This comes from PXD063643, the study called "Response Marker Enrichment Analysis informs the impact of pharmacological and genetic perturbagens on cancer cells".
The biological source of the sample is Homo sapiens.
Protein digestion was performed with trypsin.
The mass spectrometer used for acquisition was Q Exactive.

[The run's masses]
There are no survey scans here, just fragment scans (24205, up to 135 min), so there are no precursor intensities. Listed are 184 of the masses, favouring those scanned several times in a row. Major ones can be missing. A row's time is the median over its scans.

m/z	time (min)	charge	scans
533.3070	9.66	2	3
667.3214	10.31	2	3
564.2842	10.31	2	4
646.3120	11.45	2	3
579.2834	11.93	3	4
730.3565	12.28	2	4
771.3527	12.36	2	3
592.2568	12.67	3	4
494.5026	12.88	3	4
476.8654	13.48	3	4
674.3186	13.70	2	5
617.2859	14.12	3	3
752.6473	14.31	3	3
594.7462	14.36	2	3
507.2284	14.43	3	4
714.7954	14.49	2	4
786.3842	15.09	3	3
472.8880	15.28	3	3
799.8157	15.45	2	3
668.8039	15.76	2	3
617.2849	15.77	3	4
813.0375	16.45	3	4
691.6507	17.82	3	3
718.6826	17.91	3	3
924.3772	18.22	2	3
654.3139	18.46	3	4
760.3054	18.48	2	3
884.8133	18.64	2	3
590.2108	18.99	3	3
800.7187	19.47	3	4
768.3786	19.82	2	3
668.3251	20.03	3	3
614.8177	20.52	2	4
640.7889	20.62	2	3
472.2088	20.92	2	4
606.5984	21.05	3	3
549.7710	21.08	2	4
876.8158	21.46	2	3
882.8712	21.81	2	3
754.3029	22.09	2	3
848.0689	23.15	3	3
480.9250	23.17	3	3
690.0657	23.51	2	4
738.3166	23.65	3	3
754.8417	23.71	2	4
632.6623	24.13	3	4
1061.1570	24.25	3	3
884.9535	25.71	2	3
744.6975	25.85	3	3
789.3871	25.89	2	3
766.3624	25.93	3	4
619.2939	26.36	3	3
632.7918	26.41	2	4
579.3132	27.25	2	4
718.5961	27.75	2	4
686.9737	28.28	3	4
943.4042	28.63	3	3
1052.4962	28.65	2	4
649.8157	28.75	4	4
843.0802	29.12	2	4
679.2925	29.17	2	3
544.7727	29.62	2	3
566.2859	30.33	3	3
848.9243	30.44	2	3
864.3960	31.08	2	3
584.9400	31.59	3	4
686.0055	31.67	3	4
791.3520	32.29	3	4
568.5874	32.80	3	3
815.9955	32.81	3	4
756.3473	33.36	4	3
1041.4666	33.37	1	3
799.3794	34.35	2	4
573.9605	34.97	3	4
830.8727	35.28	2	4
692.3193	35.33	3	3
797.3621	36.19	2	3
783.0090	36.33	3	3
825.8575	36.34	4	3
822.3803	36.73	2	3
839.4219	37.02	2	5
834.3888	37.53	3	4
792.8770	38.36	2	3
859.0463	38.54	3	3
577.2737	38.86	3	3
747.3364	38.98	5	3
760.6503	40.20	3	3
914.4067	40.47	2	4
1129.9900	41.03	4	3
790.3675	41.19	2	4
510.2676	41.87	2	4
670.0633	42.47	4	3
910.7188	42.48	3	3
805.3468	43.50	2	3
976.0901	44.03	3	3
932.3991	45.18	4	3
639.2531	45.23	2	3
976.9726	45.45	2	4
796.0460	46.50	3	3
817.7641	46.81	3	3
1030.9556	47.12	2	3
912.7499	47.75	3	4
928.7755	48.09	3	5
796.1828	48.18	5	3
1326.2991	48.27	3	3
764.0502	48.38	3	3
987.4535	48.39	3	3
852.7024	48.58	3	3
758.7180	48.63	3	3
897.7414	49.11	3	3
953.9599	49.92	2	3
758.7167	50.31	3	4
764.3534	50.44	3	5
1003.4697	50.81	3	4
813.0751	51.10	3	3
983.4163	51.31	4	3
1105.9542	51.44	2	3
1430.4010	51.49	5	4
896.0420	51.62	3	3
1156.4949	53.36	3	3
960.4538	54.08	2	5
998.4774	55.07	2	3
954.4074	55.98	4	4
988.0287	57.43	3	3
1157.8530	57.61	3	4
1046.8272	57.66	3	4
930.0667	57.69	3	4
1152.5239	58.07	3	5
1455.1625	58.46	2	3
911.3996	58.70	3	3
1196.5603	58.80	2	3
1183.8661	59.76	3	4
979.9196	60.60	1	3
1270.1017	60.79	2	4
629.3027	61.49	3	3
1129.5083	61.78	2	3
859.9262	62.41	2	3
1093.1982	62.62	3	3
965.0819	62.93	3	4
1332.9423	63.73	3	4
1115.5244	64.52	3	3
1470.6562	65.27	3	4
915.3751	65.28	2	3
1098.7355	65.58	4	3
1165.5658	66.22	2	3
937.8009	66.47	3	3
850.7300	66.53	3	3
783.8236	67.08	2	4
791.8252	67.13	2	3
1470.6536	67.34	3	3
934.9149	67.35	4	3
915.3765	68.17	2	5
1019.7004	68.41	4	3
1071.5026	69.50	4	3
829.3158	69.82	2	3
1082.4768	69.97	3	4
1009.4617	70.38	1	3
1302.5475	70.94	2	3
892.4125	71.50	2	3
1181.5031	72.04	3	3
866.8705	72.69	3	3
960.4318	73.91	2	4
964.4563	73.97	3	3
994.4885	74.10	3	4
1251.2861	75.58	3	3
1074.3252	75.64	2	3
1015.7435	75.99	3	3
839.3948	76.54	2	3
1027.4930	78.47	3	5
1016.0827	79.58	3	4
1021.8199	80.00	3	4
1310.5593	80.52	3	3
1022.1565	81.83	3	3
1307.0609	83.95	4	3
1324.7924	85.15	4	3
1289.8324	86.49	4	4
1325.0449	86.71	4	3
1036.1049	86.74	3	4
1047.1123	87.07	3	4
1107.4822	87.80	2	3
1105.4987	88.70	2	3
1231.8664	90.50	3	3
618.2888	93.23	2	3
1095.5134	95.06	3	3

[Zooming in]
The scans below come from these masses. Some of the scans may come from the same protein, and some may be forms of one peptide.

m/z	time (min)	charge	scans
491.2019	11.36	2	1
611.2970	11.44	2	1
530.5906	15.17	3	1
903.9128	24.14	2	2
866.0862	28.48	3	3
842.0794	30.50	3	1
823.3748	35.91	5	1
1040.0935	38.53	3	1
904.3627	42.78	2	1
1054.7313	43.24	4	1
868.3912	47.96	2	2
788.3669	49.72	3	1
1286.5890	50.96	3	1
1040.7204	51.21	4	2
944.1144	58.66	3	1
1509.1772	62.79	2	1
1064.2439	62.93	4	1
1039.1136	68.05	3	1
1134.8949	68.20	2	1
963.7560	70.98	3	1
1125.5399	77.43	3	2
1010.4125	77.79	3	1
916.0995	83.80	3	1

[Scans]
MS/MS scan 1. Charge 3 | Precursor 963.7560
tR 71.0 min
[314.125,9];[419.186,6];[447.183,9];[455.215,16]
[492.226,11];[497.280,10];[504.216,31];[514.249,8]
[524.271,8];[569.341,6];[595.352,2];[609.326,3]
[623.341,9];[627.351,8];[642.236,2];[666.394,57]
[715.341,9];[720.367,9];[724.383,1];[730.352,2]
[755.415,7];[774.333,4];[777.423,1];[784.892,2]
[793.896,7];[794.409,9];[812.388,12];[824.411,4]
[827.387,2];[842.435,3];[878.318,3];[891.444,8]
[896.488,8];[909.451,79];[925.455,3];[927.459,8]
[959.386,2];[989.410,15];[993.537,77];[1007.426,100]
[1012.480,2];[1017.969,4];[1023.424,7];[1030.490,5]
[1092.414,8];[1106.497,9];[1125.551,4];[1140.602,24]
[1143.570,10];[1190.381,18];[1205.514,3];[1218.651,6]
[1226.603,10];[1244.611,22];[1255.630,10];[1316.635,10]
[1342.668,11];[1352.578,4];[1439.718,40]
Proposed sequence: TS(ph)FDQDSDVDIFPSDFPTEPPSLPR (prob. 40%); else TSFDQDS(ph)DVDIFPSDFPTEPPSLPR (prob. 30%); else T(ph)SFDQDSDVDIFPSDFPTEPPSLPR (prob. 20%)
Peak identities for the leading candidate: 569.34 is y5, 666.39 is y6, 720.37 is y13++, 777.42 is y7-H2O, 784.89 is y14-H2O++, 793.90 is y14++, 878.32 is b8-H3PO4, 896.49 is y8, 993.54 is y9, 1092.41 is b10-H3PO4, 1140.60 is y10, 1190.38 is b10, 1255.63 is y11, 1342.67 is y12, 1352.58 is b12-H3PO4, 1439.72 is y13

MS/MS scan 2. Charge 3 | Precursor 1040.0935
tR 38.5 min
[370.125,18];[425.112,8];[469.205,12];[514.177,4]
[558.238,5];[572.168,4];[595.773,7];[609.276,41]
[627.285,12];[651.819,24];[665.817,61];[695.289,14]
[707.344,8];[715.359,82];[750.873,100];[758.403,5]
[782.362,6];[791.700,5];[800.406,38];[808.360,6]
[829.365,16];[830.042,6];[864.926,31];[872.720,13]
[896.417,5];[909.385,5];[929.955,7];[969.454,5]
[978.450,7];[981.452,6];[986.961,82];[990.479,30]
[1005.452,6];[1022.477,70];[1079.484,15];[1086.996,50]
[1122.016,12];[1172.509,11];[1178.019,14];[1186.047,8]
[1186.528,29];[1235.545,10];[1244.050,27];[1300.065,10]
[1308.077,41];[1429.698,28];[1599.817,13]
Proposed sequence: C(cam)GSGPVHISGQHLVAVEEDAES(ph)EDEEEE (prob. 90%)
Peak identities: 558.24 is b6, 609.28 is b12++, 665.82 is b13++, 695.29 is b7, 715.36 is b14++, 750.87 is b15++, 800.41 is b16++, 864.93 is b17++, 978.45 is b19-NH3++, 986.96 is b19++, 1022.48 is b20++, 1087.00 is b21++, 1186.05 is b23-H3PO4++, 1308.08 is b25-H3PO4++, 1429.70 is b14, 1599.82 is b16

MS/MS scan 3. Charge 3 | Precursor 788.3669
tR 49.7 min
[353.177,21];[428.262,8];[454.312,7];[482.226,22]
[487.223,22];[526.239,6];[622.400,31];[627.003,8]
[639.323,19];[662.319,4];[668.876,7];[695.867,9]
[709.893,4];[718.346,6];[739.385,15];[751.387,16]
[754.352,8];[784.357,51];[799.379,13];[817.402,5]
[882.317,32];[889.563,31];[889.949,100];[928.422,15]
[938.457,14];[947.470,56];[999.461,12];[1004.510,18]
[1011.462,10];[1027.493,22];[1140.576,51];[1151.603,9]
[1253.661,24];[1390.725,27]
Proposed sequence: (ac)-S(ph)FIDPYQHIIVEHQYSHK (prob. 99%)
Peak identities: 487.22 is b4-H3PO4, 526.24 is PYQH internal, 639.32 is PYQHI internal, 662.32 is y5, 695.87 is y11++, 718.35 is b11++, 751.39 is y12-NH3++, 799.38 is y6, 889.95 is y14++, 928.42 is y7, 938.46 is y15-H2O++, 947.47 is y15++, 1027.49 is y8, 1140.58 is y9, 1253.66 is y10, 1390.73 is y11

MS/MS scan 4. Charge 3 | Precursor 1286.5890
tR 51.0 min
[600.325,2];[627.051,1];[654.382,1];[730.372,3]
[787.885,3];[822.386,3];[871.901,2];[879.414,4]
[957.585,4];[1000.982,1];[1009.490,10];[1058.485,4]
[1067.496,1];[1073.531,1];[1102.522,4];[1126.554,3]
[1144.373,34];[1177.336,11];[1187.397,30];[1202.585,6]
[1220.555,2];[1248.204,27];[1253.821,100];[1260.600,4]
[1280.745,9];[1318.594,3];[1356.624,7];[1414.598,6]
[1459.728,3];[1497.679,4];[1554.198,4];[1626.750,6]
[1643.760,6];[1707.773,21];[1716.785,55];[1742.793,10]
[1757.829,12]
Proposed sequence: TVKPVENKDDDDSIADFLNS(ph)DEEEDRVSLQNLK (prob. 90%)
Peak identities: 654.38 is b6, 730.37 is y12++, 787.89 is y13++, 822.39 is y14-H3PO4++, 871.90 is b16++, 879.41 is y15-H3PO4++, 957.59 is y8, 1009.49 is y17-H3PO4++, 1058.49 is y17++, 1102.52 is y19-H3PO4++, 1126.55 is b10, 1202.59 is y21-H3PO4++, 1356.62 is b12, 1459.73 is y12, 1643.76 is y14-H3PO4, 1707.77 is y29-H2O++, 1742.79 is b16, 1757.83 is y15-H3PO4

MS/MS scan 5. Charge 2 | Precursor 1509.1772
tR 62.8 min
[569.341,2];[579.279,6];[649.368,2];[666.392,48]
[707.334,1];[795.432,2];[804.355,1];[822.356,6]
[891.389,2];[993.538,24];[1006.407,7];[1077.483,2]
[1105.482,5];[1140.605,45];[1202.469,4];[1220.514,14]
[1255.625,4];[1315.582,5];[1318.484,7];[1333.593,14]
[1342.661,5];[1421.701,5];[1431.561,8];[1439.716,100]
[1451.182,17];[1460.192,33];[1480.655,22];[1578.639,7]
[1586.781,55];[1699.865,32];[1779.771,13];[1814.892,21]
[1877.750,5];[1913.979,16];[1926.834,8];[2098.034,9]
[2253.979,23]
Proposed sequence: KTSFDQDS(ph)DVDIFPSDFPTEPPSLPR (prob. 99%)
Peak identities: 569.34 is y5, 579.28 is b5, 649.37 is y6-NH3, 666.39 is y6, 707.33 is b6, 795.43 is y7, 804.36 is b7-H2O, 822.36 is b7, 891.39 is b8-H3PO4, 993.54 is y9, 1006.41 is b9-H3PO4, 1105.48 is b10-H3PO4, 1140.61 is y10, 1220.51 is b11-H3PO4, 1255.63 is y11, 1318.48 is b11, 1333.59 is b12-H3PO4, 1342.66 is y12, 1421.70 is y13-H2O, 1431.56 is b12, 1439.72 is y13, 1460.19 is parent-H3PO4++, 1480.66 is b13-H3PO4, 1578.64 is b13, 1586.78 is y14, 1699.87 is y15, 1779.77 is b16-H3PO4, 1814.89 is y16, 1877.75 is b16, 1913.98 is y17, 1926.83 is b17-H3PO4, 2098.03 is y19-H3PO4, 2253.98 is b20-H3PO4

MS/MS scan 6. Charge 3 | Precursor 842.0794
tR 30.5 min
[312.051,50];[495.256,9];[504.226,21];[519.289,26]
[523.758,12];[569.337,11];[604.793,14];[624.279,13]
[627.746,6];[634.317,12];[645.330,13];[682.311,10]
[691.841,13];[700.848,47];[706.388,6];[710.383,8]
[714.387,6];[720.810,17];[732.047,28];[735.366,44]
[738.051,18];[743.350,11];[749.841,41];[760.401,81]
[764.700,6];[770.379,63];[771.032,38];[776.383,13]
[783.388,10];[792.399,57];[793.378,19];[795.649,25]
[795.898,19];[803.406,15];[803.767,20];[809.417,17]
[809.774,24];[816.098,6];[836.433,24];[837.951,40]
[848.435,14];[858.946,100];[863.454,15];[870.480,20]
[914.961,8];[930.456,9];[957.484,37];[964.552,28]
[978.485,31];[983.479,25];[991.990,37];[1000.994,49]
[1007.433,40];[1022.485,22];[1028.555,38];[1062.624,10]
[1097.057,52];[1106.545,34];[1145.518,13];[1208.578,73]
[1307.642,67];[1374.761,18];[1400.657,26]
Proposed sequence: SKPLSS(ph)QPQAIVTEDKTDISSGR (prob. 80%); else SKPLS(ph)SQPQAIVTEDKTDISSGR (prob. 15%)
Peak identities for the leading candidate: 519.29 is y5, 604.79 is y11++, 634.32 is y6, 645.33 is y12-H2O++, 700.85 is b13-NH3++, 710.38 is b7-H3PO4, 735.37 is y7, 770.38 is y21+++, 809.42 is parent-H3PO4+++, 858.95 is y16++, 863.45 is y8, 957.48 is y18-H3PO4++, 978.49 is y9, 1000.99 is y19-H3PO4++, 1106.55 is y20++, 1208.58 is y11, 1307.64 is y12

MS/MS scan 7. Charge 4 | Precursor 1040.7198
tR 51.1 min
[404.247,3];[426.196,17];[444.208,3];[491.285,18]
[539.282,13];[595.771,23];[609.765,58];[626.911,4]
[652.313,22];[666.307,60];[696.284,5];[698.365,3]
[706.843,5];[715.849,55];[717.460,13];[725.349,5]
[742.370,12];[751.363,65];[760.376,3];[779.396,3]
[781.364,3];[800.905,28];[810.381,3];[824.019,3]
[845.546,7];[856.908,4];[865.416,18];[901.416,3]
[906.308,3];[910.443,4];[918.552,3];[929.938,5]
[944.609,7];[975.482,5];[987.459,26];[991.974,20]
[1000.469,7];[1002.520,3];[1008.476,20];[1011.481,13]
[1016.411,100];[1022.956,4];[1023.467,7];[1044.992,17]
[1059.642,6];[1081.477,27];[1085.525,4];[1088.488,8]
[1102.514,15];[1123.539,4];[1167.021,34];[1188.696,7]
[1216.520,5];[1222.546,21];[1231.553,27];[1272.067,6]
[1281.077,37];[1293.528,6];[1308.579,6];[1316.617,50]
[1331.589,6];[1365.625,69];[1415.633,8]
Proposed sequence: C(cam)GSGPVHISGQHLVAVEEDAES(ph)EDEEEEDVKLLSISGK picked at isotope +1 (prob. 90%)
Peak identities: 404.25 is y4, 444.21 is b13+++, 491.29 is y5, 706.84 is b14-NH3++, 717.46 is y7, 742.37 is b15-NH3++, 779.40 is y14-H2O++, 845.55 is y8, 910.44 is y16++, 944.61 is y9, 1000.47 is y37++++, 1044.99 is y19-H3PO4++, 1059.64 is y10, 1102.51 is y20-H3PO4++, 1167.02 is y21-H3PO4++, 1188.70 is y11, 1231.55 is y22-H3PO4++, 1281.08 is y23-H3PO4++, 1316.62 is y24-H3PO4++

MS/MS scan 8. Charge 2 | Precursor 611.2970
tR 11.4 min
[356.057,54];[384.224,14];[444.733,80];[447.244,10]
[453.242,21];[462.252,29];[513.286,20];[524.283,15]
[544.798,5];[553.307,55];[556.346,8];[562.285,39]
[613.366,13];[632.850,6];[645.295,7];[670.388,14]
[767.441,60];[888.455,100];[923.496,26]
Proposed sequence: SLSS(ph)PGGPSKPK (prob. 75%); else SLS(ph)SPGGPSKPK (prob. 10%)
Peak identities for the leading candidate: 384.22 is y8++, 462.25 is y10-H3PO4++, 524.28 is PGGPSK internal, 556.35 is y5, 613.37 is y6, 670.39 is y7, 767.44 is y8, 923.50 is y10-H3PO4

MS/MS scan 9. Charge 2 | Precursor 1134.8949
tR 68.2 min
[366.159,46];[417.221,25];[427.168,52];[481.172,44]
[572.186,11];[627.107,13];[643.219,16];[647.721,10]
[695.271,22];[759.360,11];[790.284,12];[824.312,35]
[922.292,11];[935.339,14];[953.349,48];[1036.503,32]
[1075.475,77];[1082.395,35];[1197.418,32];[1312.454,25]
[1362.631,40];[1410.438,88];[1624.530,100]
Proposed sequence: YFAES(ph)DEEEDDVDFAM(ox)FN (prob. 90%)
Peak identities: 427.17 is y3, 481.17 is y4-NH3, 695.27 is b6-H3PO4, 824.31 is b7-H3PO4, 922.29 is b7, 953.35 is b8-H3PO4, 1082.40 is b9-H3PO4, 1197.42 is b10-H3PO4, 1312.45 is b11-H3PO4, 1410.44 is b11, 1624.53 is b13

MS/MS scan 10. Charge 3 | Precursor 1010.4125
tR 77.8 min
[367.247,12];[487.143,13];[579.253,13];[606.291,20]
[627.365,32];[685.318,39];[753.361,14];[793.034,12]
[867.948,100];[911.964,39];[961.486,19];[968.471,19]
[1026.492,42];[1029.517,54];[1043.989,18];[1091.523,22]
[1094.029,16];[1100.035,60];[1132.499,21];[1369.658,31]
Proposed sequence: (ac)-MEDS(ph)MDMDMSPLRPQNYLFGC(cam)ELK (prob. 75%); else (ac)-MEDSMDMDMS(ph)PLRPQNYLFGC(cam)ELK (prob. 15%)
Peak identities for the leading candidate: 367.25 is PLR internal, 487.14 is b4-H3PO4, 606.29 is y5, 753.36 is y6, 867.95 is y14++, 968.47 is y16-NH3++, 1029.52 is y8, 1091.52 is y18-NH3++, 1100.04 is y18++

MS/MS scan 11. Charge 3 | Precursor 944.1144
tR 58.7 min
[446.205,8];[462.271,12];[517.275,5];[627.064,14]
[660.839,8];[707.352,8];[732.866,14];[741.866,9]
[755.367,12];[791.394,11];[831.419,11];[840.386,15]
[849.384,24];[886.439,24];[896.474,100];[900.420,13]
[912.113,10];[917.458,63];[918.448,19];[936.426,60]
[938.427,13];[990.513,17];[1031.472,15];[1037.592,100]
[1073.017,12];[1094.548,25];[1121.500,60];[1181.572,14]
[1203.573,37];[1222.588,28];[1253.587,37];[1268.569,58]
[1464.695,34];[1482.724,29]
Proposed sequence: unidentified

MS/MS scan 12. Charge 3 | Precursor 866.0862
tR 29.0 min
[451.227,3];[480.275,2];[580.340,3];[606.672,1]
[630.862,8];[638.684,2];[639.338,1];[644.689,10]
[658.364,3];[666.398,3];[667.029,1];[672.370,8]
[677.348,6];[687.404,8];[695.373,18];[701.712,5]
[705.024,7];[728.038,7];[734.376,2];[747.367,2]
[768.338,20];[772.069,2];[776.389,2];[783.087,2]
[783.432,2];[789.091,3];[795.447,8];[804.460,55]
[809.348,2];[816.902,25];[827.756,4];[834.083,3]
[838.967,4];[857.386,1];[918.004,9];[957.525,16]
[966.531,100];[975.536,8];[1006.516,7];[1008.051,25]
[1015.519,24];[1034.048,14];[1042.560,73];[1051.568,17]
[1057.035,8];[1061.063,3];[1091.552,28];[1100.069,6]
Proposed sequence: GQLST(ph)PTGS(ph)PHLTTVHRPLPPSR (prob. 80%); else GQLS(ph)TPTGS(ph)PHLTTVHRPLPPSR (prob. 5%)
Peak identities for the leading candidate: 480.28 is y8++, 580.34 is y10++, 630.86 is y11++, 666.40 is y6, 687.40 is y12++, 804.46 is y14++, 838.97 is y15-H3PO4++, 918.00 is y17-H3PO4++, 966.53 is y18-H3PO4++, 1006.52 is y18-H2O++, 1015.52 is y18++, 1057.04 is y19-H3PO4++

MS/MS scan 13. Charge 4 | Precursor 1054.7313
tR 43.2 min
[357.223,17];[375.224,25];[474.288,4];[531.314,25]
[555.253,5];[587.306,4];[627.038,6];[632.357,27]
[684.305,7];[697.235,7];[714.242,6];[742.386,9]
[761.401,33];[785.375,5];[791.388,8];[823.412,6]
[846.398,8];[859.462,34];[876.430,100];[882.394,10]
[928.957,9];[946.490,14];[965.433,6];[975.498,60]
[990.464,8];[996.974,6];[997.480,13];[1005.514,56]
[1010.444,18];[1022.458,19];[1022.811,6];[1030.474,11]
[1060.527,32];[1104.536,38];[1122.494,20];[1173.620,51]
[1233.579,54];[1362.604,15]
Proposed sequence: FKVQGEAVSNIQENTQT(ph)PTVQEESEEEEVDETGVEVK (prob. 35%); else FKVQGEAVSNIQENTQTPTVQEES(ph)EEEEVDETGVEVK (prob. 25%); else FKVQGEAVSNIQENTQTPT(ph)VQEESEEEEVDETGVEVK (prob. 20%); else FKVQGEAVSNIQENT(ph)QTPTVQEESEEEEVDETGVEVK (prob. 5%)
Peak identities for the leading candidate: 357.22 is b3-H2O, 375.22 is y3, 474.29 is y4, 531.31 is y5, 587.31 is b11++, 632.36 is y6, 742.39 is b7-H2O, 761.40 is y7, 823.41 is b15++, 859.46 is b8, 876.43 is y8, 928.96 is b17-H3PO4++, 946.49 is b9, 975.50 is y9, 1060.53 is b10, 1104.54 is y10, 1122.49 is y20-H2O++, 1173.62 is b11, 1233.58 is y11, 1362.60 is y12

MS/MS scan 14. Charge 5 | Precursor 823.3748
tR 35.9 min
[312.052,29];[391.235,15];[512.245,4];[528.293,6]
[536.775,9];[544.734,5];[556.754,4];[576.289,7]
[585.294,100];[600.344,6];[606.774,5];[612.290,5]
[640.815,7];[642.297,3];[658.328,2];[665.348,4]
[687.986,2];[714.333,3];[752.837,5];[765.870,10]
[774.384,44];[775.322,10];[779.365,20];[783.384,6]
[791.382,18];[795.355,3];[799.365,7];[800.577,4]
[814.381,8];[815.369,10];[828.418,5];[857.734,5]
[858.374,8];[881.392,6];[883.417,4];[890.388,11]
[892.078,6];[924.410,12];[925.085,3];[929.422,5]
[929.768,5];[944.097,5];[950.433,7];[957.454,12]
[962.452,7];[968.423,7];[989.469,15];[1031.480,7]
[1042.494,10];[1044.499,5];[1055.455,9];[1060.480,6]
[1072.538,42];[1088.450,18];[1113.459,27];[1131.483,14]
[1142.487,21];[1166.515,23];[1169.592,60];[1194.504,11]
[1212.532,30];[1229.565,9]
Proposed sequence: QIAQSKEDDDVIVNKPHVS(ph)DEEEEEPPFYHHPFK (prob. 90%)
Peak identities: 391.24 is y3, 528.29 is y4, 536.78 is y8++, 556.75 is b10-H2O++, 585.29 is y9++, 606.77 is b11-NH3++, 640.82 is y10-H2O++, 665.35 is y5, 714.33 is y11++, 779.37 is PPFYHH internal, 828.42 is y6, 883.42 is b8-NH3, 924.41 is y22+++, 1072.54 is y8, 1113.46 is b10-NH3, 1166.52 is y19-H3PO4++, 1169.59 is y9, 1212.53 is b11-NH3, 1229.57 is b11

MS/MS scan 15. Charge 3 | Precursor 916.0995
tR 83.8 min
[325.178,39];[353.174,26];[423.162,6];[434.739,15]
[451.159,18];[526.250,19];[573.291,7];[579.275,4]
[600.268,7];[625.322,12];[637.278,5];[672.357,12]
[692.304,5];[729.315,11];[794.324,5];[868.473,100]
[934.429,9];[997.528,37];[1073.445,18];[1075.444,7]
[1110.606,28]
Proposed sequence: SS(ph)PVPEMLEESQELLEPVVDDVPK (prob. 70%); else S(ph)SPVPEMLEESQELLEPVVDDVPK (prob. 20%)
Peak identities for the leading candidate: 423.16 is a4, 434.74 is y8++, 451.16 is b4, 526.25 is PVVDD internal, 573.29 is y5, 579.28 is b6-H3PO4, 600.27 is PEMLE internal, 625.32 is PVVDDV internal, 672.36 is y6, 729.32 is PEMLEE internal, 868.47 is y8, 997.53 is y9, 1110.61 is y10

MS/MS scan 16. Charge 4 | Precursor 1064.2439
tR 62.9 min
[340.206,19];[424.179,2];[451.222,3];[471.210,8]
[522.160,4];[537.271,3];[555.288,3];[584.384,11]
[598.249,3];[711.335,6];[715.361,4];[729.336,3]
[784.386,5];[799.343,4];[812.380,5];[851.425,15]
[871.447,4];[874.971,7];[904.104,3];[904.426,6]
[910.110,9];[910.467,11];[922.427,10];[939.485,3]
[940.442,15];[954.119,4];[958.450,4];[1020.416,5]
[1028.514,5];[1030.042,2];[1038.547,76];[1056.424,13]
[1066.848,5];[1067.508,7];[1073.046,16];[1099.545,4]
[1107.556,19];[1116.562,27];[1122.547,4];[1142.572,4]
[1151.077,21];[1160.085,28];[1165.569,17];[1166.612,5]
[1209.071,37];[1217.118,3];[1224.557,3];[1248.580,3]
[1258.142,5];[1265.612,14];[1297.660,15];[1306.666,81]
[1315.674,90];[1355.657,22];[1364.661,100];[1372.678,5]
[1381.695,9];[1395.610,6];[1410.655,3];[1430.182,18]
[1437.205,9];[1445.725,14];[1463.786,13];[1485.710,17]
Proposed sequence: SSS(ph)PTSSLTQPIEMPTLSSS(ph)PTEERPTVGPGQQDNPLLK (prob. 50%); else SS(ph)SPTSSLTQPIEMPTLSSS(ph)PTEERPTVGPGQQDNPLLK (prob. 15%); else S(ph)SSPTSSLTQPIEMPTLSSS(ph)PTEERPTVGPGQQDNPLLK (prob. 5%)
Peak identities for the leading candidate: 522.16 is b5-H2O, 584.38 is y5, 729.34 is b8-H3PO4, 874.97 is y16++, 910.11 is y25+++, 939.49 is y17++, 958.45 is b10-H3PO4, 1030.04 is y19-NH3++, 1038.55 is y19++, 1056.42 is b10, 1066.85 is y29+++, 1073.05 is y20-H3PO4++, 1116.56 is y21-H3PO4++, 1160.09 is y22-H3PO4++, 1165.57 is y21++, 1166.61 is y11, 1209.07 is y22++, 1265.61 is y23++, 1315.67 is y25-H3PO4++, 1355.66 is y25-H2O++, 1364.66 is y25++, 1395.61 is b13, 1430.18 is y26++, 1445.73 is y27-H3PO4++, 1463.79 is y14, 1485.71 is y27-H2O++

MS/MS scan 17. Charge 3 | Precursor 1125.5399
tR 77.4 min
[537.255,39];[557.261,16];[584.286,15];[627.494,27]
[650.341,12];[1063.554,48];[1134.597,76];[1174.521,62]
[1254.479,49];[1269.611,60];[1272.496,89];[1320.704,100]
Proposed sequence: ERSMS(ph)ETGTAAAPGVSSELLSVAAQTLLSSDTK (prob. 20%); else ERS(ph)MSETGTAAAPGVSSELLSVAAQTLLSSDTK (prob. 20%); else ERSMSETGT(ph)AAAPGVSSELLSVAAQTLLSSDTK (prob. 10%); else ERSMSET(ph)GTAAAPGVSSELLSVAAQTLLSSDTK (prob. 10%)
Peak identities for the leading candidate: 537.26 is y5, 557.26 is PGVSSE internal, 650.34 is y6, 1063.55 is y10, 1134.60 is y11, 1174.52 is b12-H3PO4, 1254.48 is b12-H2O, 1272.50 is b12, 1320.70 is y13

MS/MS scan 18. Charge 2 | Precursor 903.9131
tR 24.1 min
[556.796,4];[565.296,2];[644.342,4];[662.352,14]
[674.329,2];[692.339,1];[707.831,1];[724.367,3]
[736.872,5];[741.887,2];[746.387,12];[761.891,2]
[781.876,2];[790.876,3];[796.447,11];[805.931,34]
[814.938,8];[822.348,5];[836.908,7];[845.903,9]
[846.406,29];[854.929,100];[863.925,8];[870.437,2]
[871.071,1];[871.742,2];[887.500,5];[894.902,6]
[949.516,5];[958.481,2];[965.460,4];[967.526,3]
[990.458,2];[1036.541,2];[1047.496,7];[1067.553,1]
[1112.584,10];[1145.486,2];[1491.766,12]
Proposed sequence: RGS(ph)VSSVS(ph)PKPPSSFK (prob. 30%); else RGSVS(ph)SVS(ph)PKPPSSFK (prob. 25%); else RGSVSS(ph)VS(ph)PKPPSSFK (prob. 20%); else RGS(ph)VSS(ph)VSPKPPSSFK (prob. 5%)
Peak identities for the leading candidate: 565.30 is y5, 644.34 is y6-H2O, 662.35 is y6, 781.88 is b15-H3PO4++, 822.35 is b8-H3PO4, 854.93 is parent-H3PO4++, 887.50 is y8, 894.90 is parent-H2O++, 1047.50 is b10-H3PO4, 1145.49 is b10

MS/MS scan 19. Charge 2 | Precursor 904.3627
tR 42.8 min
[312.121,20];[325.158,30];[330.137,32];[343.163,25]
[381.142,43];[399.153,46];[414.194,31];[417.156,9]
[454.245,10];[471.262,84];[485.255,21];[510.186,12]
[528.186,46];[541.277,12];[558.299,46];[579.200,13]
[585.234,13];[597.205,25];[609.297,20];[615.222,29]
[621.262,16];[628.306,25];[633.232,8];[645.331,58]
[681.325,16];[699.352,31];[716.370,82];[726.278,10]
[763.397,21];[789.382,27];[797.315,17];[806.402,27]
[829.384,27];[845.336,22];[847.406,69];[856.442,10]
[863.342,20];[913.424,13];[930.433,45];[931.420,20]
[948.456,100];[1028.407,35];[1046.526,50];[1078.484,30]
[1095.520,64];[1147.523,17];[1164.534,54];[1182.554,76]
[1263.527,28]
Proposed sequence: (ac)-AES(ph)SESFTMASSPAQR (prob. 80%); else (ac)-AESS(ph)ESFTMASSPAQR (prob. 15%)
Peak identities for the leading candidate: 312.12 is b3-H3PO4, 343.16 is ASSP internal, 399.15 is b4-H3PO4, 454.25 is y4-NH3, 471.26 is y4, 528.19 is b5-H3PO4, 541.28 is y5-NH3, 558.30 is y5, 615.22 is b6-H3PO4, 628.31 is y6-NH3, 645.33 is y6, 716.37 is y7, 847.41 is y8, 863.34 is b8-H3PO4, 930.43 is y9-H2O, 931.42 is y9-NH3, 948.46 is y9, 1078.48 is y10-NH3, 1095.52 is y10, 1164.53 is y11-H2O, 1182.55 is y11

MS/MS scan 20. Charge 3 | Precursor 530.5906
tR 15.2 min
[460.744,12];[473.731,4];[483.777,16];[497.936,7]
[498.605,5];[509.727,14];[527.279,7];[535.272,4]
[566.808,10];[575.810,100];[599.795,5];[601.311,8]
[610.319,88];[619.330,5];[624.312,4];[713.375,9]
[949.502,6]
Proposed sequence: GSKS(ph)PSPRPNMPVR (prob. 80%); else GS(ph)KSPSPRPNMPVR (prob. 5%)
Peak identities for the leading candidate: 483.78 is y8++, 497.94 is parent-H3PO4+++, 527.28 is y9++, 566.81 is y10-H2O++, 575.81 is y10++, 610.32 is y11-H3PO4++, 713.38 is y6, 949.50 is y8-NH3

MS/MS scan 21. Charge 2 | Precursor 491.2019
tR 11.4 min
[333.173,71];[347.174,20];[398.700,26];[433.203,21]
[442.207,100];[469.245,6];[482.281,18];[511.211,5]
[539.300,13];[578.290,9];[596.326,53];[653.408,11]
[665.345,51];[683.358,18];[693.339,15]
Proposed sequence: SMS(ph)GGHGLR (prob. 85%); else S(ph)MSGGHGLR (prob. 15%)
Peak identities for the leading candidate: 333.17 is y7-H3PO4++, 398.70 is y8-H3PO4++, 442.21 is parent-H3PO4++, 482.28 is y4, 539.30 is y5, 596.33 is y6, 665.35 is y7-H3PO4

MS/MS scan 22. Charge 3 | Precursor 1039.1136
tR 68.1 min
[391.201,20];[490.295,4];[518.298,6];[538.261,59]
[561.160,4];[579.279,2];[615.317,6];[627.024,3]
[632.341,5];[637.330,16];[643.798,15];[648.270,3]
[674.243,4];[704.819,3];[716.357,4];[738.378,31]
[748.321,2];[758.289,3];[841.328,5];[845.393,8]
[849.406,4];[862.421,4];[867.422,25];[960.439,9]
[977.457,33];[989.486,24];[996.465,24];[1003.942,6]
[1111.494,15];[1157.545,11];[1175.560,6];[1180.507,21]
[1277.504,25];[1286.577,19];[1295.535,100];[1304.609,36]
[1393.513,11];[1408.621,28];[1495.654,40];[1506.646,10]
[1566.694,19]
Proposed sequence: YGLLANTEDPTEM(ox)ASLDS(ph)DEETVFESR (prob. 90%)
Peak identities: 518.30 is b5, 538.26 is y4, 615.32 is b6-NH3, 632.34 is b6, 637.33 is y5, 648.27 is y11-H3PO4++, 704.82 is y12-H3PO4++, 716.36 is b7-NH3, 738.38 is y6, 849.41 is y7-H2O, 867.42 is y7, 960.44 is b9-NH3, 977.46 is b9, 996.47 is y8, 1111.49 is y9, 1157.55 is b11-H2O, 1175.56 is b11, 1180.51 is y10-H3PO4, 1295.54 is y11-H3PO4, 1304.61 is b12, 1393.51 is y11, 1408.62 is y12-H3PO4, 1495.65 is y13-H3PO4, 1566.69 is y14-H3PO4

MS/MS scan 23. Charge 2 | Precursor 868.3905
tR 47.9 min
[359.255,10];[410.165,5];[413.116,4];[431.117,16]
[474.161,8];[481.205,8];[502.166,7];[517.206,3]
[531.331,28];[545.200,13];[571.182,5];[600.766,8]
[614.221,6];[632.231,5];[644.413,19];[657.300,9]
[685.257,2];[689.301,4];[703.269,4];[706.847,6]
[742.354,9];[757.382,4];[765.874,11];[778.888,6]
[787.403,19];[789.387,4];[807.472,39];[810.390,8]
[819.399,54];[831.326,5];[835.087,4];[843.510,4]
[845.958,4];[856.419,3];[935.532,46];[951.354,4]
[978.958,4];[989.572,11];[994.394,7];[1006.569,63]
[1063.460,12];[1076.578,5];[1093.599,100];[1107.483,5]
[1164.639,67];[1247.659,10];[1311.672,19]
Proposed sequence: AS(ph)GEM(ox)ASAQYITAALR (prob. 99%)
Peak identities: 474.16 is b5-H3PO4, 531.33 is y5, 545.20 is b6-H3PO4, 632.23 is b7-H3PO4, 644.41 is y6, 703.27 is b8-H3PO4, 807.47 is y7, 819.40 is parent-H3PO4++, 831.33 is b9-H3PO4, 935.53 is y8, 994.39 is b10-H3PO4, 1006.57 is y9, 1076.58 is y10-NH3, 1093.60 is y10, 1107.48 is b11-H3PO4, 1164.64 is y11, 1311.67 is y12

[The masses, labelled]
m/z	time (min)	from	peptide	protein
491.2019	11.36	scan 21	SMS(ph)GGHGLR (site uncertain)	TSC2
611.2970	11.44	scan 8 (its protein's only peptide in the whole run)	SLSS(ph)PGGPSKPK (site uncertain)	ASPSCR1 (rests on one peptide)
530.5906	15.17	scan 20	GSKS(ph)PSPRPNMPVR (site uncertain)	YTHDC2
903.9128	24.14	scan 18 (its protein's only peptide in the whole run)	RGS(ph)VSSVS(ph)PKPPSSFK (site uncertain)	DTL (rests on one peptide)
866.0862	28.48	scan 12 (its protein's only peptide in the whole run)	GQLST(ph)PTGS(ph)PHLTTVHRPLPPSR (site uncertain)	PHACTR3 (rests on one peptide)
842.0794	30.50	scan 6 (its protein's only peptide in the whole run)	SKPLSS(ph)QPQAIVTEDKTDISSGR (site uncertain)	MLH1 (rests on one peptide)
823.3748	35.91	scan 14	QIAQSKEDDDVIVNKPHVS(ph)DEEEEEPPFYHHPFK	SON
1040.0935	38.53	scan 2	C(cam)GSGPVHISGQHLVAVEEDAES(ph)EDEEEE	NPM1
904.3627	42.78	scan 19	(ac)-AES(ph)SESFTMASSPAQR (site uncertain)	MCM2
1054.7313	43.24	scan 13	FKVQGEAVSNIQENTQT(ph)PTVQEESEEEEVDETGVEVK (site uncertain)	NACA
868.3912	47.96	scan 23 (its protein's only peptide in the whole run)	AS(ph)GEM(ox)ASAQYITAALR	USP14 (rests on one peptide)
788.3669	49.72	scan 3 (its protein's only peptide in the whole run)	(ac)-S(ph)FIDPYQHIIVEHQYSHK	PLA2G4A (rests on one peptide)
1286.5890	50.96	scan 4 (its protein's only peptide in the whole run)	TVKPVENKDDDDSIADFLNS(ph)DEEEDRVSLQNLK	ZNHIT3 (rests on one peptide)
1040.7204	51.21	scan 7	C(cam)GSGPVHISGQHLVAVEEDAES(ph)EDEEEEDVKLLSISGK picked at isotope +1	NPM1
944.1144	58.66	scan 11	unlabelled	-
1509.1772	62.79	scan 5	KTSFDQDS(ph)DVDIFPSDFPTEPPSLPR	TOP2B
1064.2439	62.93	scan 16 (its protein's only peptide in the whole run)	SSS(ph)PTSSLTQPIEMPTLSSS(ph)PTEERPTVGPGQQDNPLLK (uncertain)	KDM3B, if the peptide is right (rests on one peptide)
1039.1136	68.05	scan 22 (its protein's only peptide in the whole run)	YGLLANTEDPTEM(ox)ASLDS(ph)DEETVFESR	FAM174C (rests on one peptide)
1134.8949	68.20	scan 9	YFAES(ph)DEEEDDVDFAM(ox)FN	TOP2B
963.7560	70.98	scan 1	TS(ph)FDQDSDVDIFPSDFPTEPPSLPR (site uncertain)	TOP2B
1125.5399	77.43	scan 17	ERSMS(ph)ETGTAAAPGVSSELLSVAAQTLLSSDTK (only a guess)	CIC, if the peptide is right
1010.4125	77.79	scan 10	(ac)-MEDS(ph)MDMDMSPLRPQNYLFGC(cam)ELK (site uncertain)	NPM1
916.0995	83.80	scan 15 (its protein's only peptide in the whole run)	SS(ph)PVPEMLEESQELLEPVVDDVPK (site uncertain)	DENND4C (rests on one peptide)

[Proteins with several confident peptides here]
- Scans 1, 5 and 9: 3 peptides of DNA topoisomerase 2-beta (TOP2B, Q02880). These scans cover residues 1574-1599 and 1609-1626 of its 1626 residues.
- Scans 2, 7 and 10: 3 peptides of Nucleophosmin (NPM1, P06748). These scans cover residues 1-24 and 104-141 of its 294 residues.